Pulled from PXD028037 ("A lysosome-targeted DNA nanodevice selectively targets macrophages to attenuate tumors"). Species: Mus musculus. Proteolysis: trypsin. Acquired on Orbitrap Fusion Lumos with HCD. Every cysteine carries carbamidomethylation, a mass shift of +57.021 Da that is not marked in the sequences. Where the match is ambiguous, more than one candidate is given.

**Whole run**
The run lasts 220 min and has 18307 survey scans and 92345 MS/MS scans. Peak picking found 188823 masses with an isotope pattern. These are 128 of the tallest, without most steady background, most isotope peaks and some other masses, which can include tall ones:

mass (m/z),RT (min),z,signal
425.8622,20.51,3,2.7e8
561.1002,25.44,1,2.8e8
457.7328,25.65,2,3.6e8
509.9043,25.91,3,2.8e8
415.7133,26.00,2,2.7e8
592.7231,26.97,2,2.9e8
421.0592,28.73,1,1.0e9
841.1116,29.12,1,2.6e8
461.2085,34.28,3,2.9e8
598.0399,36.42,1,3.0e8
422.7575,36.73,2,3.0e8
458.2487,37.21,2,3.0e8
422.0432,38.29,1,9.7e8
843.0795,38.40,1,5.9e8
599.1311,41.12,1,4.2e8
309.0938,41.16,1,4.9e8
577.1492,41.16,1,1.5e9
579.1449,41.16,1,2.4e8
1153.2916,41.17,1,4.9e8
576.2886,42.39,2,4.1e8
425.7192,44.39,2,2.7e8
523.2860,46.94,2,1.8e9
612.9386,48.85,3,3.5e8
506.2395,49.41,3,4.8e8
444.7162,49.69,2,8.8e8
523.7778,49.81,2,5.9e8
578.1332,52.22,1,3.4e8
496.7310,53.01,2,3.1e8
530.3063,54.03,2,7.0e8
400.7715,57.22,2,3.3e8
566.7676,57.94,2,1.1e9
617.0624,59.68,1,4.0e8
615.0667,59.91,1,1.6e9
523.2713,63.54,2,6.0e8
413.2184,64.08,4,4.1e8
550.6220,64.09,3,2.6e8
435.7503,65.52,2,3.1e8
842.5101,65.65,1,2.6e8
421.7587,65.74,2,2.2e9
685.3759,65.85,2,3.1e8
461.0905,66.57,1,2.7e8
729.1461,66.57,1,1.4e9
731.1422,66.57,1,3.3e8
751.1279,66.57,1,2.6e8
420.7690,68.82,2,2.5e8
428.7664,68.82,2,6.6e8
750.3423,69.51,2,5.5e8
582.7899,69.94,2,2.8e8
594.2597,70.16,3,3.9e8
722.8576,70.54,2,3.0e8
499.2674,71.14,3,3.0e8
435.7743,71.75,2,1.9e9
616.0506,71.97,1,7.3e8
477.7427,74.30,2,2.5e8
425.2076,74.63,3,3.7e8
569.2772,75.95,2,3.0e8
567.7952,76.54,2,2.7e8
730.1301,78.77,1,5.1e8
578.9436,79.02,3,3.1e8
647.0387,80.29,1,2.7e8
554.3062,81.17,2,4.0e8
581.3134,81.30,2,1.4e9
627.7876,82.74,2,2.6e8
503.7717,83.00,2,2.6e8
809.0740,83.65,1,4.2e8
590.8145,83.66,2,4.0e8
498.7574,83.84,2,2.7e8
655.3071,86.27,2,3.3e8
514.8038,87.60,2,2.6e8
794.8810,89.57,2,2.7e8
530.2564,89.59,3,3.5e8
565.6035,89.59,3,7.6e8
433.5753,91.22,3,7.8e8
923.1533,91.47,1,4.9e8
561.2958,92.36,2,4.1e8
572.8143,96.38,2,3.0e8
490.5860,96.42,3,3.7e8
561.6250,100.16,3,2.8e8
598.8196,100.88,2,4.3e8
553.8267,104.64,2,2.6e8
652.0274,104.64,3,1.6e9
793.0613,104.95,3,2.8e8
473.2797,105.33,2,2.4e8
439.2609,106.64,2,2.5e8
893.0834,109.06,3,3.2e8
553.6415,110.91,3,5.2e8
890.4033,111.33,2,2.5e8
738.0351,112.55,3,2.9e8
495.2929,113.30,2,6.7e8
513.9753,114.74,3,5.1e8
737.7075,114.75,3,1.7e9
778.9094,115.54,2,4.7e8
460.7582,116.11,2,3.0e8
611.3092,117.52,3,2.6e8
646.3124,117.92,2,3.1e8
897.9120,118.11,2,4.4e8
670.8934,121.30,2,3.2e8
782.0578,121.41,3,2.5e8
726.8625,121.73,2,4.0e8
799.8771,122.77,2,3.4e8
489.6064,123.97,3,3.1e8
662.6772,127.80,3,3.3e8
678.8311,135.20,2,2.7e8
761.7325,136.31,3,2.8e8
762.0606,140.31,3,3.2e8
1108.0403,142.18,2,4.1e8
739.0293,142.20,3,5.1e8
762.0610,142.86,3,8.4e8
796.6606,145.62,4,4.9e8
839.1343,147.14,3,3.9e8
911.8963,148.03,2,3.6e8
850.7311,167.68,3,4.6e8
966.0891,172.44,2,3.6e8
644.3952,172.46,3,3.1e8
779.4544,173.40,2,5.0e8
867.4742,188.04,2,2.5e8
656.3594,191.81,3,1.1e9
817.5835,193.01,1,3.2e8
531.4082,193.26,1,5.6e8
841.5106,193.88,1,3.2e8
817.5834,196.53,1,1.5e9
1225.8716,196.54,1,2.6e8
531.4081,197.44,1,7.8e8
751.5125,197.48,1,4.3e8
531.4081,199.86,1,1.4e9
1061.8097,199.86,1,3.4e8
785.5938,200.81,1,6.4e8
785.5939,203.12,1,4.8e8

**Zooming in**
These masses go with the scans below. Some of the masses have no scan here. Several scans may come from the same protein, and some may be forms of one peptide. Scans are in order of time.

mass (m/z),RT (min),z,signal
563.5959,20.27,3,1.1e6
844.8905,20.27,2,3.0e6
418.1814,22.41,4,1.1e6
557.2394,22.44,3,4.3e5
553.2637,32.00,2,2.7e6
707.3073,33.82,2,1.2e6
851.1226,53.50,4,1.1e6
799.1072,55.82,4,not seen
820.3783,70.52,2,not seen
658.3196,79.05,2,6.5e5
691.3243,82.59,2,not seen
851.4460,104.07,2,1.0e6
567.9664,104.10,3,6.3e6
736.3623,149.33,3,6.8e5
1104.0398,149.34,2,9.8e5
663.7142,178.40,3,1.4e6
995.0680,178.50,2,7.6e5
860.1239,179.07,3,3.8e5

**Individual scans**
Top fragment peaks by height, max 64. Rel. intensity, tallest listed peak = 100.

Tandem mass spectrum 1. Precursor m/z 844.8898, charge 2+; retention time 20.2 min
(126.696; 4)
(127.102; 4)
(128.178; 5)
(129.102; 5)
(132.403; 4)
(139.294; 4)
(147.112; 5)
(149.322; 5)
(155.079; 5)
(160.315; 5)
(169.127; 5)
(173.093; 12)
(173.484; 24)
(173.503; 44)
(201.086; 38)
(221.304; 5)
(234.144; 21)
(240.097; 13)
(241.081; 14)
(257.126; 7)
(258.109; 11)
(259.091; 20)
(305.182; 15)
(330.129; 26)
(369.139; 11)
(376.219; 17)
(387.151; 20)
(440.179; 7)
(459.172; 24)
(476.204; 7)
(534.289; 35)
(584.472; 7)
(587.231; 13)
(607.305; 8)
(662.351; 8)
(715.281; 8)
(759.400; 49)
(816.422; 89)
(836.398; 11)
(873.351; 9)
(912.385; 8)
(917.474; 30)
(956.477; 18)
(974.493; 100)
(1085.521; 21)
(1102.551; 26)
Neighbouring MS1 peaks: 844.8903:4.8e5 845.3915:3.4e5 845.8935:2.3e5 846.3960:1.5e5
Suggested sequence: AEEEQQGTGPGAGTAASK
Confidence: confident, 99%
Source protein: Rho GTPase-activating protein 45 (Arhgap45, Q3TBD2)
Peak annotations:
- 974.493: y12
- 816.422: y10
- 759.400: y9
- 201.086: b2
- 534.289: y6
- 917.474: y11
- 330.129: b3
- 1102.551: y13
- 459.172: b4
- 234.144: y2
- 1085.521: y13-17
- 387.151: int. EEQ
- 259.091: int. EE
- 956.477: y12-18
- 376.219: y4
- 305.182: y3
- 241.081: int. EE-18
- 587.231: b5
- 240.097: int. EQ-18
- 173.093: a2
- 369.139: int. EEQ-18
- 258.109: int. EQ
- 873.351: b8
- 662.351: y8
- 257.126: int. QQ
- 147.112: y1
- 129.102: y1-18

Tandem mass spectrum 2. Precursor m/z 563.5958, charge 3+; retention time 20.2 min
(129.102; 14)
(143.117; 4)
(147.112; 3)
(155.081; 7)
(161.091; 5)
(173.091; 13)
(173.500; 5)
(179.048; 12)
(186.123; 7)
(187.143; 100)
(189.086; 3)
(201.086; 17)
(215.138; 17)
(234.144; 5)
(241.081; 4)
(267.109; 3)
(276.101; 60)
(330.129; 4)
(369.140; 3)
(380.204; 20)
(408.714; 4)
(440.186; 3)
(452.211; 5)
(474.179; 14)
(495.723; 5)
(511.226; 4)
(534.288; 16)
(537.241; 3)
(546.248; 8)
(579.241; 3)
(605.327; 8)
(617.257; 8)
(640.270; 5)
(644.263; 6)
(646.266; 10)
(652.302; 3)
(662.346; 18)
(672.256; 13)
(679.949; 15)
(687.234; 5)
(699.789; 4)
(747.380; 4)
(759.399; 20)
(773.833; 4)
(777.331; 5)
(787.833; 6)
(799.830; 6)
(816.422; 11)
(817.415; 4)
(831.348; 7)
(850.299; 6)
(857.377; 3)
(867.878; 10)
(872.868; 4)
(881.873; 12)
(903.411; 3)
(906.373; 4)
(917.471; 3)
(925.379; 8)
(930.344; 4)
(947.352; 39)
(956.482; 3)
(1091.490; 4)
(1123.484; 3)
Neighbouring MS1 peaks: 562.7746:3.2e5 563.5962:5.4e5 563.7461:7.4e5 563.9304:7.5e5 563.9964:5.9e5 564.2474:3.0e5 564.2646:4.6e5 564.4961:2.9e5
The same neutral mass as scan 1, at another charge and at about the same time. The peaks in common include scan 1's b3, y1, y2, y6, y8, y9, y10 and y11.
Suggested sequence: AEEEQQGTGPGAGTAASK
Confidence: confident, 99%
Source protein: Rho GTPase-activating protein 45 (Arhgap45, Q3TBD2)
Peak annotations:
- 380.204: y9(2+)
- 759.399: y9
- 662.346: y8
- 201.086: b2
- 534.288: y6
- 129.102: y1-18
- 173.091: a2
- 816.422: y10
- 605.327: y7
- 234.144: y2
- 330.129: b3
- 408.714: y10(2+)
- 147.112: y1
- 917.471: y11
- 956.482: y12-18

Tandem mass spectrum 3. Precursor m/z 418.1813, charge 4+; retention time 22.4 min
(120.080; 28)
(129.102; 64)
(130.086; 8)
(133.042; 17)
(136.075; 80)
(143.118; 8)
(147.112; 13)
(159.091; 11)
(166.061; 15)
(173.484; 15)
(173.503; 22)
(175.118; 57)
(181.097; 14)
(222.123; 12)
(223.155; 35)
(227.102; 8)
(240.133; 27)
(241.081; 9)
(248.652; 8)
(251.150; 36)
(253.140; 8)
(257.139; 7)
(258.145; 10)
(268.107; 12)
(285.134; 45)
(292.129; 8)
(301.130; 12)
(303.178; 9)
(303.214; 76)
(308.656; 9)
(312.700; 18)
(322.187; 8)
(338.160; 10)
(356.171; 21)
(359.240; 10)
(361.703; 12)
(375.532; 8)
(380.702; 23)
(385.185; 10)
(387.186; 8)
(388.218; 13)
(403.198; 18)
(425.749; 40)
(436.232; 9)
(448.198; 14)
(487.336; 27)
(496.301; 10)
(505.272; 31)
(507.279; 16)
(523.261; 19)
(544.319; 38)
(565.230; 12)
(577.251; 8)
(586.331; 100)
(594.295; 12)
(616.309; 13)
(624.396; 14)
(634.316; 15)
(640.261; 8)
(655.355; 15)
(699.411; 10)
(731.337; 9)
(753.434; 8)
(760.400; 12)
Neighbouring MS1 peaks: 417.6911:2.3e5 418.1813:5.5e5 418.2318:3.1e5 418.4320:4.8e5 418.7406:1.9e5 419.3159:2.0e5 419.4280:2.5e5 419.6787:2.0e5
Suggested sequence: AFHYECNNESDKR
Confidence: probable, 90%
Source protein: Rho GTPase-activating protein 45 (Arhgap45, Q3TBD2)
Peak annotations:
- 136.075: Y immonium
- 303.214: y2
- 175.118: y1
- 505.272: y4
- 120.080: F immonium
- 356.171: b3
- 133.042: C(cam) immonium
- 634.316: y5
- 448.198: int. FHY
- 616.309: y5-18
- 338.160: b3-18
- 731.337: y6-17
- 308.656: y5-18(2+)
- 253.140: y4(2+)

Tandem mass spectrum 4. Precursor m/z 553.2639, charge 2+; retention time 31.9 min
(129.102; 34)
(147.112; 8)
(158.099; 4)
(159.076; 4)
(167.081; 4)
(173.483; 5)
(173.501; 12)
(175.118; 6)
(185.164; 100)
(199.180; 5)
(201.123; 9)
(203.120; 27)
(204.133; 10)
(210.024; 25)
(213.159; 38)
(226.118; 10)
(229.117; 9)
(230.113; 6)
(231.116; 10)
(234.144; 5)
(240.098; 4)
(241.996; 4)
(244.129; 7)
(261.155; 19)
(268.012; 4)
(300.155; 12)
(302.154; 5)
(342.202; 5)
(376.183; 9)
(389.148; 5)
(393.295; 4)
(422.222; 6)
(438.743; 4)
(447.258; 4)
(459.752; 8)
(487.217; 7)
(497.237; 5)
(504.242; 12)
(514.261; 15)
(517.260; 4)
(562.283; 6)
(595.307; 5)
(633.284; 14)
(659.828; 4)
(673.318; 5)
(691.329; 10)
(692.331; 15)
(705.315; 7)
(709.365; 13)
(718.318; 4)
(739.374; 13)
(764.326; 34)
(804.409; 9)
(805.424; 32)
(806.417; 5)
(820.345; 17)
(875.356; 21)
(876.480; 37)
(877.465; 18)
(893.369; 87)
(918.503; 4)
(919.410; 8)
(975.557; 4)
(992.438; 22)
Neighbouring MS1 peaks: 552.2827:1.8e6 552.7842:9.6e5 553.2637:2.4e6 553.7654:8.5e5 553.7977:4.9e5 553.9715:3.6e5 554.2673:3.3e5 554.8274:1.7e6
Suggested sequence: IVEMEQDNK
Confidence: confident, 99%
Source protein: Rho GTPase-activating protein 45 (Arhgap45, Q3TBD2)
Peak annotations:
- 185.164: a2
- 893.369: y7
- 213.159: b2
- 764.326: y6
- 129.102: y1-18
- 992.438: y8
- 875.356: y7-18
- 261.155: y2
- 633.284: y5
- 504.242: y4
- 376.183: y3
- 229.117: int. VE
- 201.123: int. VE-28
- 147.112: y1
- 487.217: y4-17
- 244.129: y2-17
- 342.202: b3
- 389.148: int. MEQ

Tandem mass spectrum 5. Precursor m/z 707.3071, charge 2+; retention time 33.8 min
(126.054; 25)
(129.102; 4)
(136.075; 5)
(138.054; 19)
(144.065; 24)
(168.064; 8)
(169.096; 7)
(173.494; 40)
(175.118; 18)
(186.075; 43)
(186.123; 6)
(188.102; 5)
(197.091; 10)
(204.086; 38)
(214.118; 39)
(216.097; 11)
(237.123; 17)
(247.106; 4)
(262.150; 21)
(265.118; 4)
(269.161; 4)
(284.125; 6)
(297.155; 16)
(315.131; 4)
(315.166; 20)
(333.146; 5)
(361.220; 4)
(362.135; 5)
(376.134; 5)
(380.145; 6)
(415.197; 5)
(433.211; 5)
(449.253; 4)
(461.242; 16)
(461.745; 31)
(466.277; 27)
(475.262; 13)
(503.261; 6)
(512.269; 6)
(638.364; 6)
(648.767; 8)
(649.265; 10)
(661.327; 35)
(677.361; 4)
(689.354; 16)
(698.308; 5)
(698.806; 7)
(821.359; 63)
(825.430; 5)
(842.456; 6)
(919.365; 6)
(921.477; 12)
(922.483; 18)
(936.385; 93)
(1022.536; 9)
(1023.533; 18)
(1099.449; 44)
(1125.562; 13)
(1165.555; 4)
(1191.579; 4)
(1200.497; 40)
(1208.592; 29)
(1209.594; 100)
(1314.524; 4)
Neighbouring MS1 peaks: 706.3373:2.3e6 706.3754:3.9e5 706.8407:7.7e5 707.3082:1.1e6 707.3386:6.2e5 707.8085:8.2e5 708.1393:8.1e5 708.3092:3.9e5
Suggested sequence: VNTYDCGENVSR
Confidence: confident, 99%
Source protein: Molybdenum cofactor sulfurase (Mocos, Q14CH1)
Peak annotations:
- 936.385: y8
- 821.359: y7
- 1099.449: y9
- 1200.497: y10
- 214.118: b2
- 661.327: y6
- 262.150: y2
- 315.166: b3
- 175.118: y1
- 237.123: int. TY-28
- 297.155: b3-18
- 475.262: y4
- 216.097: int. NT
- 197.091: b2-17
- 649.265: y11-17(2+)
- 648.767: y11-18(2+)
- 698.806: parent-18(2+) isotope
- 380.145: int. TYD
- 186.123: a2
- 919.365: y8-17
- 698.308: parent-18(2+)
- 136.075: Y immonium
- 362.135: int. TYD-18
- 188.102: int. NT-28
- 265.118: int. TY
- 1314.524: y11
- 247.106: int. TY-18
- 361.220: y3

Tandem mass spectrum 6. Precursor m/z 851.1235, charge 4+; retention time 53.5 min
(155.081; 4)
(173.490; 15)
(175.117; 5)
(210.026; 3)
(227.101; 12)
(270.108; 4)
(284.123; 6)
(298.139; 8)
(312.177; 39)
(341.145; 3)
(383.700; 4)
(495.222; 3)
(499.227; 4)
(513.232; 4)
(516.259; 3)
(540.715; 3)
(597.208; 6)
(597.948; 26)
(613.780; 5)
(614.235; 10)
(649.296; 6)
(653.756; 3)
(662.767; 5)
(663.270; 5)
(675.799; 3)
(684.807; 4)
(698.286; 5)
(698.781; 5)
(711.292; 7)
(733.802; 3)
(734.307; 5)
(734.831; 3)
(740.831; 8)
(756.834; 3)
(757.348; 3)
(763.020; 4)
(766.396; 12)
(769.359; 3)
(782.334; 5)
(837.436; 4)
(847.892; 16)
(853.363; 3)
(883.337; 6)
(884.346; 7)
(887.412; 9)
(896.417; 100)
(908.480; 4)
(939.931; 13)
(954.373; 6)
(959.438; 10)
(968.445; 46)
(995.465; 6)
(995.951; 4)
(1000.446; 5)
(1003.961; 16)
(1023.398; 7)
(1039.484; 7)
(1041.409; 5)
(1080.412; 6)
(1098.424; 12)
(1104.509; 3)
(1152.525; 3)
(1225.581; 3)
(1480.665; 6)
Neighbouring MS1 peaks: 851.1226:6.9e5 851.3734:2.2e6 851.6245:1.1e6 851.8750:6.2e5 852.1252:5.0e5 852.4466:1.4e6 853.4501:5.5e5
Suggested sequence: KGS[+79.9663]FNPGDASGPEAAGSPPEEGGTSEAAPNKDHR
Confidence: probable, 95%
Source protein: Rho GTPase-activating protein 45 (Arhgap45, Q3TBD2)
Peak annotations:
- 896.417: y17(2+)
- 968.445: y19(2+)
- 312.177: y2
- 597.948: y17(3+)
- 1003.961: y20(2+)
- 847.892: y16(2+)
- 939.931: y18(2+)
- 227.101: int. PE
- 1098.424: b11
- 766.396: y6
- 614.235: b5
- 959.438: y19-18(2+)
- 887.412: y17-18(2+)
- 298.139: int. PEA
- 1023.398: b10-18
- 1039.484: y21(2+)
- 884.346: b8 isotope
- 711.292: b6
- 883.337: b8
- 284.123: int. GPE
- 995.465: y20-17(2+)
- 954.373: b9
- 649.296: b14-98(2+)
- 597.208: b5-17
- 1080.412: b11-18
- 613.780: b13-98(2+)
- 698.781: b14(2+) isotope
- 175.117: y1
- 663.270: b13(2+) isotope
- 734.307: b15(2+) isotope
- 698.286: b14(2+)
- 1041.409: b10
- 662.767: b13(2+)
- 1000.446: b11-98
- 513.232: int. PEAAGS
- 270.108: int. PGD
- 383.700: y6(2+)
- 908.480: y8
- 155.081: int. PG
- 837.436: y7
- 684.807: b15-98(2+)
- 1152.525: y23(2+)
- 516.259: b5-98
- 341.145: int. PGDA
- 733.802: b15(2+)
- 540.715: b11-18(2+)
- 734.831: y14(2+)
- 653.756: b13-18(2+)
- 1225.581: y11
- 756.834: b17-98(2+)

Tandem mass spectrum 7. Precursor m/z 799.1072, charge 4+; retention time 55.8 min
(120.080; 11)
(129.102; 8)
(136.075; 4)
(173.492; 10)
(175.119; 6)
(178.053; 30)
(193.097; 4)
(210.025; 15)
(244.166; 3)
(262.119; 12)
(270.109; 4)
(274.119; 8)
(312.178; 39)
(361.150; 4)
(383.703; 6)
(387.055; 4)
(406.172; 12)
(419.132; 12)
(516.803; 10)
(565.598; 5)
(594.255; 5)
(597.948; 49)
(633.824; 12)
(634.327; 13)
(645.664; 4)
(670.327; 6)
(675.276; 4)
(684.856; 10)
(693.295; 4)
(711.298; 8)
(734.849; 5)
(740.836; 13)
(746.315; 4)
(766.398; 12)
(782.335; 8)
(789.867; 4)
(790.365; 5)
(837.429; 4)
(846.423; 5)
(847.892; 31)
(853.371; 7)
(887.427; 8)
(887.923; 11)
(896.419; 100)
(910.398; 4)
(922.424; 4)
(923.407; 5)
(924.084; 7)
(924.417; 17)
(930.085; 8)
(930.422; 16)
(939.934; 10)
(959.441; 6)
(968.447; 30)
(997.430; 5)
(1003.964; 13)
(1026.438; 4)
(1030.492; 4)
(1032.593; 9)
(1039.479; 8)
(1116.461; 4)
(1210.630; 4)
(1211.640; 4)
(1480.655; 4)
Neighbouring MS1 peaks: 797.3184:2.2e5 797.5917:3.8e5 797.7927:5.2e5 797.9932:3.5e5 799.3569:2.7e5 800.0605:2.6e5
Relative to scan 6, the neutral mass is about 208.07 Da lighter. Shared peaks include that scan's y14(2+), y16(2+), y17(2+), y17(3+), y18(2+), y19(2+), y20(2+) and y21(2+). Moved by the same mass: that scan's b5 to 406.172 (b4 here), b8 to 675.276 (b7 here), b9 to 746.315 (b8 here).
Suggested sequence: GSFNPGDASGPEAAGSPPEEGGTSEAAPNKDHR
Confidence: probable, 90%
Source protein: Rho GTPase-activating protein 45 (Arhgap45, Q3TBD2)
Peak annotations:
- 896.419: y17(2+)
- 597.948: y17(3+)
- 312.178: y2
- 847.892: y16(2+)
- 968.447: y19(2+)
- 930.422: y29(3+) isotope
- 1003.964: y20(2+)
- 766.398: y6
- 406.172: b4
- 262.119: int. FN
- 120.080: F immonium
- 939.934: y18(2+)
- 930.085: y29(3+)
- 1039.479: y21(2+)
- 274.119: b3-18
- 383.703: y6(2+)
- 959.441: y19-18(2+)
- 175.119: y1
- 670.327: y13(2+)
- 790.365: y15-18(2+)
- 734.849: y14(2+)
- 565.598: y16(3+)
- 270.109: int. PGD
- 746.315: b8
- 1116.461: b12
- 837.429: y7
- 675.276: b7

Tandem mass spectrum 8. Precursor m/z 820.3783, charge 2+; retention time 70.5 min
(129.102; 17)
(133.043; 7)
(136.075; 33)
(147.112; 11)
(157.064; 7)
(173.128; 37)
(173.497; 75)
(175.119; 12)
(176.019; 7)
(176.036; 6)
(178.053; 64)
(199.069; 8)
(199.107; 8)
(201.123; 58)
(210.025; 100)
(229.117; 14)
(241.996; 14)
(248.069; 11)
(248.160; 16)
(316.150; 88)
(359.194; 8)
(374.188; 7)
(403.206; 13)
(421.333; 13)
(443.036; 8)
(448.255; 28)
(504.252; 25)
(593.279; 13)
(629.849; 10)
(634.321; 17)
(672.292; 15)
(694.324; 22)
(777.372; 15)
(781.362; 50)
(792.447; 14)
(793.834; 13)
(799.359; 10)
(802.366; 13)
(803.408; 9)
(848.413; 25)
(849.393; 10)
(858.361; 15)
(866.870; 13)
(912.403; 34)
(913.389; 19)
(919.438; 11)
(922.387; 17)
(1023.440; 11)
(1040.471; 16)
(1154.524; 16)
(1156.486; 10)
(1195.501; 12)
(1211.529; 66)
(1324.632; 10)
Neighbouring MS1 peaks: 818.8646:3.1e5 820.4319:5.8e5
Suggested sequence: SLDIGNQMSTSEETK
Confidence: confident, 99%
Source protein: SCY1-like protein 2 (Scyl2, Q8CFE4)
Peak annotations:
- 316.150: b3
- 1211.529: y11
- 201.123: b2
- 781.362: y7
- 173.128: a2
- 912.403: y8
- 694.324: y6
- 129.102: y1-18
- 248.160: y2
- 1040.471: y9
- 593.279: y5
- 1023.440: y9-17
- 147.112: y1
- 359.194: y3-18

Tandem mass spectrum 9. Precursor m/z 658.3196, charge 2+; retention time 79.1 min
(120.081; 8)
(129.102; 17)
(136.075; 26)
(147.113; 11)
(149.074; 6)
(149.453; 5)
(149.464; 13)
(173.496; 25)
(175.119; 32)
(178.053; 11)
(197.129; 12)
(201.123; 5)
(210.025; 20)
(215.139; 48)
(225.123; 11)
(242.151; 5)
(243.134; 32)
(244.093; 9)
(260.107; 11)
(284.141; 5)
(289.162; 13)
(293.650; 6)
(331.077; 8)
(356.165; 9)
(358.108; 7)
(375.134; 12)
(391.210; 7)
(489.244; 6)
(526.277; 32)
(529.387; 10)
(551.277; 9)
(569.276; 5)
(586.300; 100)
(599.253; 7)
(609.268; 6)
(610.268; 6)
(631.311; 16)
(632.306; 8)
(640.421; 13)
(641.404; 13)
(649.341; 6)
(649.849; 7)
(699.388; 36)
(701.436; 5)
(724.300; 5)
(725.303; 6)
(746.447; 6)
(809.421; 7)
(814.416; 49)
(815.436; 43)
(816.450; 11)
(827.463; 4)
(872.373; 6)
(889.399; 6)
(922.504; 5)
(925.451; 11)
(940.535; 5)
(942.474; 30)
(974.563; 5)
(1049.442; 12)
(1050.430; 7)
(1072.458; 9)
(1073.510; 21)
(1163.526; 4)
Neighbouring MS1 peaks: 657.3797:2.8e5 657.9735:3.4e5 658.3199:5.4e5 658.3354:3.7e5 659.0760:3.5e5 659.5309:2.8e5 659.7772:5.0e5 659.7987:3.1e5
Suggested sequence: ELMQDLPAENR
Confidence: confident, 99%
Source protein: Rho GTPase-activating protein 45 (Arhgap45, Q3TBD2)
Peak annotations:
- 586.300: y5
- 814.416: y7
- 215.139: a2
- 699.388: y6
- 175.119: y1
- 243.134: b2
- 942.474: y8
- 1073.510: y9
- 289.162: y2
- 375.134: int. MQD
- 225.123: b2-18
- 925.451: y8-17
- 260.107: int. MQ
- 244.093: int. QD
- 356.165: b3-18
- 599.253: b5-18
- 489.244: y4
- 293.650: y5(2+)
- 569.276: y5-17

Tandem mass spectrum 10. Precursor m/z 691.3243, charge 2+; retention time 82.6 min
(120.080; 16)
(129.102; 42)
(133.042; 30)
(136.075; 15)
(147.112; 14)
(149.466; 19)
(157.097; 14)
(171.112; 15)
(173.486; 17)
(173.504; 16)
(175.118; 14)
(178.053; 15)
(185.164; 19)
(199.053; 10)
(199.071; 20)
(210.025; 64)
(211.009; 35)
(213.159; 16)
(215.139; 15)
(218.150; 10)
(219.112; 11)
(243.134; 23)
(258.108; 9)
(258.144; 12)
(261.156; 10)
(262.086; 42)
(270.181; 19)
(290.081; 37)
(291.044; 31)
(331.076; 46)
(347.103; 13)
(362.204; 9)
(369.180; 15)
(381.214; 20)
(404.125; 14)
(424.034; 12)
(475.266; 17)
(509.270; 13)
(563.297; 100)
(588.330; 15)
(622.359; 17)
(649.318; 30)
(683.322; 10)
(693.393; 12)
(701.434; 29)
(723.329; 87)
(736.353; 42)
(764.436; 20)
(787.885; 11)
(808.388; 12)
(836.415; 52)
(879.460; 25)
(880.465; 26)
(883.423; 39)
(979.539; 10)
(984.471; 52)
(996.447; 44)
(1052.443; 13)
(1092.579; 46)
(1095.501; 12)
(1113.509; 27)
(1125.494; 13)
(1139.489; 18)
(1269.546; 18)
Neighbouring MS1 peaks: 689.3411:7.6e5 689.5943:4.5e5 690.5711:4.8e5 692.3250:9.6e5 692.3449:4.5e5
Suggested sequence: CEGGVDAALQYAK
Confidence: confident, 99%
Source protein: Rho GTPase-activating protein 45 (Arhgap45, Q3TBD2)
Peak annotations:
- 1092.579: y11
- 129.102: y1-18
- 262.086: a2
- 290.081: b2
- 133.042: a1
- 880.465: y8 isotope
- 879.460: y8
- 764.436: y7
- 381.214: y3
- 622.359: y5
- 136.075: Y immonium
- 404.125: b4
- 147.112: y1
- 509.270: y4
- 347.103: b3
- 693.393: y6
- 218.150: y2
- 258.108: int. DAA

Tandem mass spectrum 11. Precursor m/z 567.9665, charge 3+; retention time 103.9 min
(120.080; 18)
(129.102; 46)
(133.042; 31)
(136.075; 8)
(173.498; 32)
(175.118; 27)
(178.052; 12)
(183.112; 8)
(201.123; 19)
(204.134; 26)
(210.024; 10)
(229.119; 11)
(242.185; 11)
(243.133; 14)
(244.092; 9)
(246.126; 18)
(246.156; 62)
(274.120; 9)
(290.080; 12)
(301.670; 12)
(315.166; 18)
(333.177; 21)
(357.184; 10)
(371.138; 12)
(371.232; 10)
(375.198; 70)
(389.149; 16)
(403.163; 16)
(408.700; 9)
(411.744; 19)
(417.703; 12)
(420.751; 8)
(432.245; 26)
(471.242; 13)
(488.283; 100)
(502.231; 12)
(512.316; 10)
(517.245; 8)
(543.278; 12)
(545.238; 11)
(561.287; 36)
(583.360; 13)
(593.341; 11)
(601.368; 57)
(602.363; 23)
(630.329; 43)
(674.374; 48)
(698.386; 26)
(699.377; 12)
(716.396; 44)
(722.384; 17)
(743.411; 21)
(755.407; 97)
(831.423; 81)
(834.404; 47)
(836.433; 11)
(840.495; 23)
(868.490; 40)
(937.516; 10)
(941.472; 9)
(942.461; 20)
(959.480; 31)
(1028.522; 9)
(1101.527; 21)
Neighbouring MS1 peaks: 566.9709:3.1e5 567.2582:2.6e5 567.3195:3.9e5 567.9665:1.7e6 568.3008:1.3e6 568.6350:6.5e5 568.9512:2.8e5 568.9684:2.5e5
Suggested sequence: LKECVLQDDLLEAR
Confidence: confident, 99%
Source protein: Rho GTPase-activating protein 45 (Arhgap45, Q3TBD2)
Peak annotations:
- 488.283: y4
- 831.423: y7
- 375.198: y3
- 246.156: y2
- 601.368: y5
- 716.396: y6
- 630.329: b5
- 959.480: y8
- 133.042: C(cam) immonium
- 175.118: y1
- 698.386: y6-18
- 1101.527: b9
- 743.411: b6
- 942.461: y8-17
- 201.123: int. DL-28
- 389.149: int. ECV
- 243.133: int. LE
- 471.242: y8-18(2+)
- 583.360: y5-18
- 502.231: int. ECVL
- 371.138: int. ECV-18
- 699.377: y6-17
- 290.080: int. EC
- 242.185: b2
- 229.119: int. DL
- 371.232: b3
- 357.184: y3-18
- 244.092: int. QD
- 941.472: y8-18
- 517.245: int. KECV

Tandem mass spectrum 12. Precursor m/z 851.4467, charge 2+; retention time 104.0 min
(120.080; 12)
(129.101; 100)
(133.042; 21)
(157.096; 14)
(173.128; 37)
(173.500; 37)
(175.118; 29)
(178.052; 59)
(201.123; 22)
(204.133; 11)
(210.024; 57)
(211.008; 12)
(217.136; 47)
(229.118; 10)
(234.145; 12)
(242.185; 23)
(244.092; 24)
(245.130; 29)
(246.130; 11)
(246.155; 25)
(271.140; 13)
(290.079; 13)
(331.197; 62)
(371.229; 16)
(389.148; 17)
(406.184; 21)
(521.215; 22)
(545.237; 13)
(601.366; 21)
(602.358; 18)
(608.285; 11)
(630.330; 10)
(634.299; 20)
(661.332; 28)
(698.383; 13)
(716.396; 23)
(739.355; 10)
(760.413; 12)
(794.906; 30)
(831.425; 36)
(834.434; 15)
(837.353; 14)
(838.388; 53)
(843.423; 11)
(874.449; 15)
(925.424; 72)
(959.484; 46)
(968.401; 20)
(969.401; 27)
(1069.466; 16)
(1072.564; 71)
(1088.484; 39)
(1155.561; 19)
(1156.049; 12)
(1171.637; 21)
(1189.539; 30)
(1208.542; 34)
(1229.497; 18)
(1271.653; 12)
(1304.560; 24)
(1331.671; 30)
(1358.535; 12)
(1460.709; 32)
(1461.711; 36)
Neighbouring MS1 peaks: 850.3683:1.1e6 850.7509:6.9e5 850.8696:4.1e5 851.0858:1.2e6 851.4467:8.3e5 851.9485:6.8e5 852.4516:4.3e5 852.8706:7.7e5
Same neutral mass as scan 11, at another charge and at about the same time. The peaks in common include scan 11's b3, b5, y1, y2, y5, y6, y7 and y8.
Suggested sequence: LKECVLQDDLLEAR
Confidence: confident, 99%
Source protein: Rho GTPase-activating protein 45 (Arhgap45, Q3TBD2)
Peak annotations:
- 1072.564: y9
- 959.484: y8
- 831.425: y7
- 1461.711: y12 isotope
- 1460.709: y12
- 1331.671: y11
- 794.906: y13(2+)
- 175.118: y1
- 246.155: y2
- 716.396: y6
- 242.185: b2
- 1171.637: y10
- 601.366: y5
- 133.042: C(cam) immonium
- 389.148: int. ECV
- 371.229: b3
- 698.383: y6-18
- 630.330: b5
Likely interfering peptide: GVNEDTYSGFLDCAR [z=2] - b2 157.096, b3 271.140, y4 521.215, y5 634.299, y7 838.388, y8 925.424, y9 1088.484, y10 1189.539, y11 1304.560

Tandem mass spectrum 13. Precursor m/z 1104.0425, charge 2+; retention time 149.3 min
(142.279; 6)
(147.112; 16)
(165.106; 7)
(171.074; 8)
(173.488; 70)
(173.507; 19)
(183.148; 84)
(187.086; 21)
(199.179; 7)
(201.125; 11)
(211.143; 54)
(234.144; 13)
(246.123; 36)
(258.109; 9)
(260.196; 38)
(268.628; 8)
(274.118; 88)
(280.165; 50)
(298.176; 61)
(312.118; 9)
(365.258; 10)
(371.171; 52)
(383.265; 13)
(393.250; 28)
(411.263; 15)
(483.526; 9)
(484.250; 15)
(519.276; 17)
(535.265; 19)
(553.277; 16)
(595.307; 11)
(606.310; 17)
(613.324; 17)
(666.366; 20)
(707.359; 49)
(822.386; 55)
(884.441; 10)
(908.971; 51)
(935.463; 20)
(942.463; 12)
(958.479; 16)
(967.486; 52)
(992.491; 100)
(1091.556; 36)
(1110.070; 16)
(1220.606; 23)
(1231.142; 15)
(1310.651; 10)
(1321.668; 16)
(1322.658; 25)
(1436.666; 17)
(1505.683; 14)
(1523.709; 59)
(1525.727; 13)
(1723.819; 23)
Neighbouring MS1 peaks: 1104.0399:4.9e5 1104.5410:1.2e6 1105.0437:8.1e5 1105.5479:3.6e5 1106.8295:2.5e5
Suggested sequence: SWPISISDTEVGLDTSSGDLK
Confidence: confident, 99%
Source protein: Rho GTPase-activating protein 45 (Arhgap45, Q3TBD2)
Peak annotations:
- 992.491: y10
- 274.118: b2
- 183.148: int. PI-28
- 298.176: int. PIS
- 1523.709: y15
- 822.386: y8
- 211.143: int. PI
- 371.171: b3
- 967.486: y19(2+)
- 280.165: int. PIS-18
- 707.359: y7
- 260.196: y2
- 1091.556: y11
- 246.123: a2
- 1220.606: y12
- 1723.819: y17
- 666.366: b6-18
- 935.463: y9
- 519.276: y5
- 606.310: y6
- 1436.666: y14
- 553.277: b5-18
- 147.112: y1
- 958.479: y19-18(2+)
- 484.250: b4
- 1505.683: y15-18
- 201.125: int. IS

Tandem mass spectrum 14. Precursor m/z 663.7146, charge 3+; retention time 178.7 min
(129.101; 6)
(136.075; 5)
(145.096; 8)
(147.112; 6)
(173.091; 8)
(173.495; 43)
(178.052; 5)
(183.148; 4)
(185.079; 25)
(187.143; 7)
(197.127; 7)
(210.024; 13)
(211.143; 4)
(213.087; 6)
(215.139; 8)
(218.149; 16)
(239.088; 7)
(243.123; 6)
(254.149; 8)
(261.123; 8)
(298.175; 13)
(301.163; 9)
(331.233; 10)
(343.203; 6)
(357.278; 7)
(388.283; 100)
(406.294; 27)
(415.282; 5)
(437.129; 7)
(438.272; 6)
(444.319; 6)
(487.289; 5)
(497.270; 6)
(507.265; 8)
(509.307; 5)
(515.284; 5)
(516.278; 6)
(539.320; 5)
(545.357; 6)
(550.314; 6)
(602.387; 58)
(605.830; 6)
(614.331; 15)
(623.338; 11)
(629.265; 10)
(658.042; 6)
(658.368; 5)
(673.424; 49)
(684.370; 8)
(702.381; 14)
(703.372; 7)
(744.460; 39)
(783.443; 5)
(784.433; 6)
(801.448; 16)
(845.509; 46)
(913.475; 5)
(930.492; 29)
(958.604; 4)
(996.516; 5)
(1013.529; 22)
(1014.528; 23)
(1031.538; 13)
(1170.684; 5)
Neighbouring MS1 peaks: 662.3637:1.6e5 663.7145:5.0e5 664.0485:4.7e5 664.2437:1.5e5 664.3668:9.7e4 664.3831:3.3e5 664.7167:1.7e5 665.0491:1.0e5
Suggested sequence: YPLLNTVETLTAAGTLIAK
Confidence: confident, 99%
Source protein: Rho GTPase-activating protein 45 (Arhgap45, Q3TBD2)
Peak annotations:
- 602.387: y6
- 673.424: y7
- 845.509: y9
- 744.460: y8
- 930.492: b8
- 1014.528: b9-18 isotope
- 1013.529: b9-18
- 801.448: b7
- 218.149: y2
- 702.381: b6
- 1031.538: b9
- 331.233: y3
- 173.091: int. TA
- 684.370: b6-18
- 261.123: b2
- 145.096: int. TA-28
- 215.139: int. TL
- 187.143: int. TL-28
- 197.127: int. TL-18
- 129.101: y1-18
- 658.042: parent-17(3+)
- 147.112: y1
- 438.272: int. PLLN
- 444.319: y4
- 539.320: int. PLLNT
- 136.075: Y immonium
- 783.443: b7-18
- 487.289: b4
- 183.148: int. PL-28
- 211.143: int. PL

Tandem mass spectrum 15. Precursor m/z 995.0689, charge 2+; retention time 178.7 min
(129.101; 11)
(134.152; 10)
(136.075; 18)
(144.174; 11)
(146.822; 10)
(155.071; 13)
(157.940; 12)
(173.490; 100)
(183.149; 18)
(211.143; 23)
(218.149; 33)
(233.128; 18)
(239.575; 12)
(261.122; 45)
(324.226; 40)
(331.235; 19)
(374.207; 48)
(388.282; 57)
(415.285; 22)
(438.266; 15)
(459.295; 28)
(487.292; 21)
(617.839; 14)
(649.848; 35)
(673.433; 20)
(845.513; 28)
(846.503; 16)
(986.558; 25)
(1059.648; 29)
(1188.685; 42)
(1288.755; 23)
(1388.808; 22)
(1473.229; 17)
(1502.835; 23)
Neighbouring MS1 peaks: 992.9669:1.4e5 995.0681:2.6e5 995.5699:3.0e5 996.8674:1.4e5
The same neutral mass as scan 14, at another charge and at about the same time. Shared peaks include scan 14's b2, b4, y2, y3, y7 and y9.
Suggested sequence: YPLLNTVETLTAAGTLIAK
Confidence: confident, 99%
Source protein: Rho GTPase-activating protein 45 (Arhgap45, Q3TBD2)
Peak annotations:
- 374.207: b3
- 261.122: b2
- 1188.685: y12
- 324.226: int. PLL
- 218.149: y2
- 1059.648: y11
- 459.295: a4
- 845.513: y9
- 986.558: parent-17(2+)
- 211.143: int. PL
- 1502.835: y15
- 1388.808: y14
- 487.292: b4
- 673.433: y7
- 331.235: y3
- 233.128: a2
- 136.075: Y immonium
- 183.149: int. PL-28
- 129.101: y1-18

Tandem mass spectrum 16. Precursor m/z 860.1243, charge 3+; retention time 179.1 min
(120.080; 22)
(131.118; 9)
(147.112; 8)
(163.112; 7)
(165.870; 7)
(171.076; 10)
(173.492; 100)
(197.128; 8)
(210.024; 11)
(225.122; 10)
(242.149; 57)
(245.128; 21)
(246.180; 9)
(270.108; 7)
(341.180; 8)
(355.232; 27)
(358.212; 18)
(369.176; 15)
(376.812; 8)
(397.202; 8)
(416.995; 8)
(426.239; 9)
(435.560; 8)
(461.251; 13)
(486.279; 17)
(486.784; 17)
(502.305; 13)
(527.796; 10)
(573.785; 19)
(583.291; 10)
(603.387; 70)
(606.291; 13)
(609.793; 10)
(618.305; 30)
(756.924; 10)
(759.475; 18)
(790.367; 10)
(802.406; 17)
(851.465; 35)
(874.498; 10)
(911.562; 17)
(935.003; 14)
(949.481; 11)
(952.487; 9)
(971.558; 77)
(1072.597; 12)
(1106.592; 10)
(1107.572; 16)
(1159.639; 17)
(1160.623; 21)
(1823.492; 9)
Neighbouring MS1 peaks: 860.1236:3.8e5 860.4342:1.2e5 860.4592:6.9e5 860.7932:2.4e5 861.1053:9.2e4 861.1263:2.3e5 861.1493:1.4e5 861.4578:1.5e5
Suggested sequence: LQLFGQDFSQAALSTPDGVPFIVK
Confidence: confident, 99%
Source protein: Rho GTPase-activating protein 45 (Arhgap45, Q3TBD2)
Peak annotations:
- 971.558: y9
- 603.387: y5
- 242.149: b2
- 355.232: b3
- 120.080: F immonium
- 245.128: int. PF
- 358.212: int. PFI
- 759.475: y7
- 486.784: y9(2+) isotope
- 802.406: b7
- 1159.639: y11
- 486.279: y9(2+)
- 369.176: int. PDGV
- 502.305: b4
- 1072.597: y10
- 949.481: b8
- 874.498: y8
- 225.122: b2-17
- 527.796: y10-18(2+)
- 246.180: y2
- 147.112: y1
- 197.128: int. VP
- 270.108: int. PDG

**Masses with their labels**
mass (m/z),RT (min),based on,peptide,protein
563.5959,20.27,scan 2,AEEEQQGTGPGAGTAASK,Arhgap45
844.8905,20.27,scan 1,AEEEQQGTGPGAGTAASK,Arhgap45
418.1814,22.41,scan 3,AFHYECNNESDKR,Arhgap45
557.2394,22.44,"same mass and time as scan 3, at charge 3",AFHYECNNESDKR,Arhgap45
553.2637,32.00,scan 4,IVEMEQDNK,Arhgap45
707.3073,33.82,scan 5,VNTYDCGENVSR,Mocos
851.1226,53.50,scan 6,KGS[+79.9663]FNPGDASGPEAAGSPPEEGGTSEAAPNKDHR,Arhgap45
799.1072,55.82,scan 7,GSFNPGDASGPEAAGSPPEEGGTSEAAPNKDHR,Arhgap45
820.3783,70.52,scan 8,SLDIGNQMSTSEETK,Scyl2
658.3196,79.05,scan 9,ELMQDLPAENR,Arhgap45
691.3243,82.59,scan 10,CEGGVDAALQYAK,Arhgap45
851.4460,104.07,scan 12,LKECVLQDDLLEAR,Arhgap45
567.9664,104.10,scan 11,LKECVLQDDLLEAR,Arhgap45
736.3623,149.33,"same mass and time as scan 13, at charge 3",SWPISISDTEVGLDTSSGDLK,Arhgap45
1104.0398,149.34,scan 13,SWPISISDTEVGLDTSSGDLK,Arhgap45
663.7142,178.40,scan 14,YPLLNTVETLTAAGTLIAK,Arhgap45
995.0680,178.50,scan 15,YPLLNTVETLTAAGTLIAK,Arhgap45
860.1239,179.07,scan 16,LQLFGQDFSQAALSTPDGVPFIVK,Arhgap45

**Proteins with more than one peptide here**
- Scans 1, 2, 3, 4, 6, 7, 9, 10, 11, 12, 13, 14, 15 and 16: 11 peptides of Rho GTPase-activating protein 45 (Arhgap45, Q3TBD2). These scans cover residues 132-145, 167-185, 188-200, 277-289, 425-442, 575-608, 618-638, 753-776, 890-900 and 913-921 of its 1116 residues.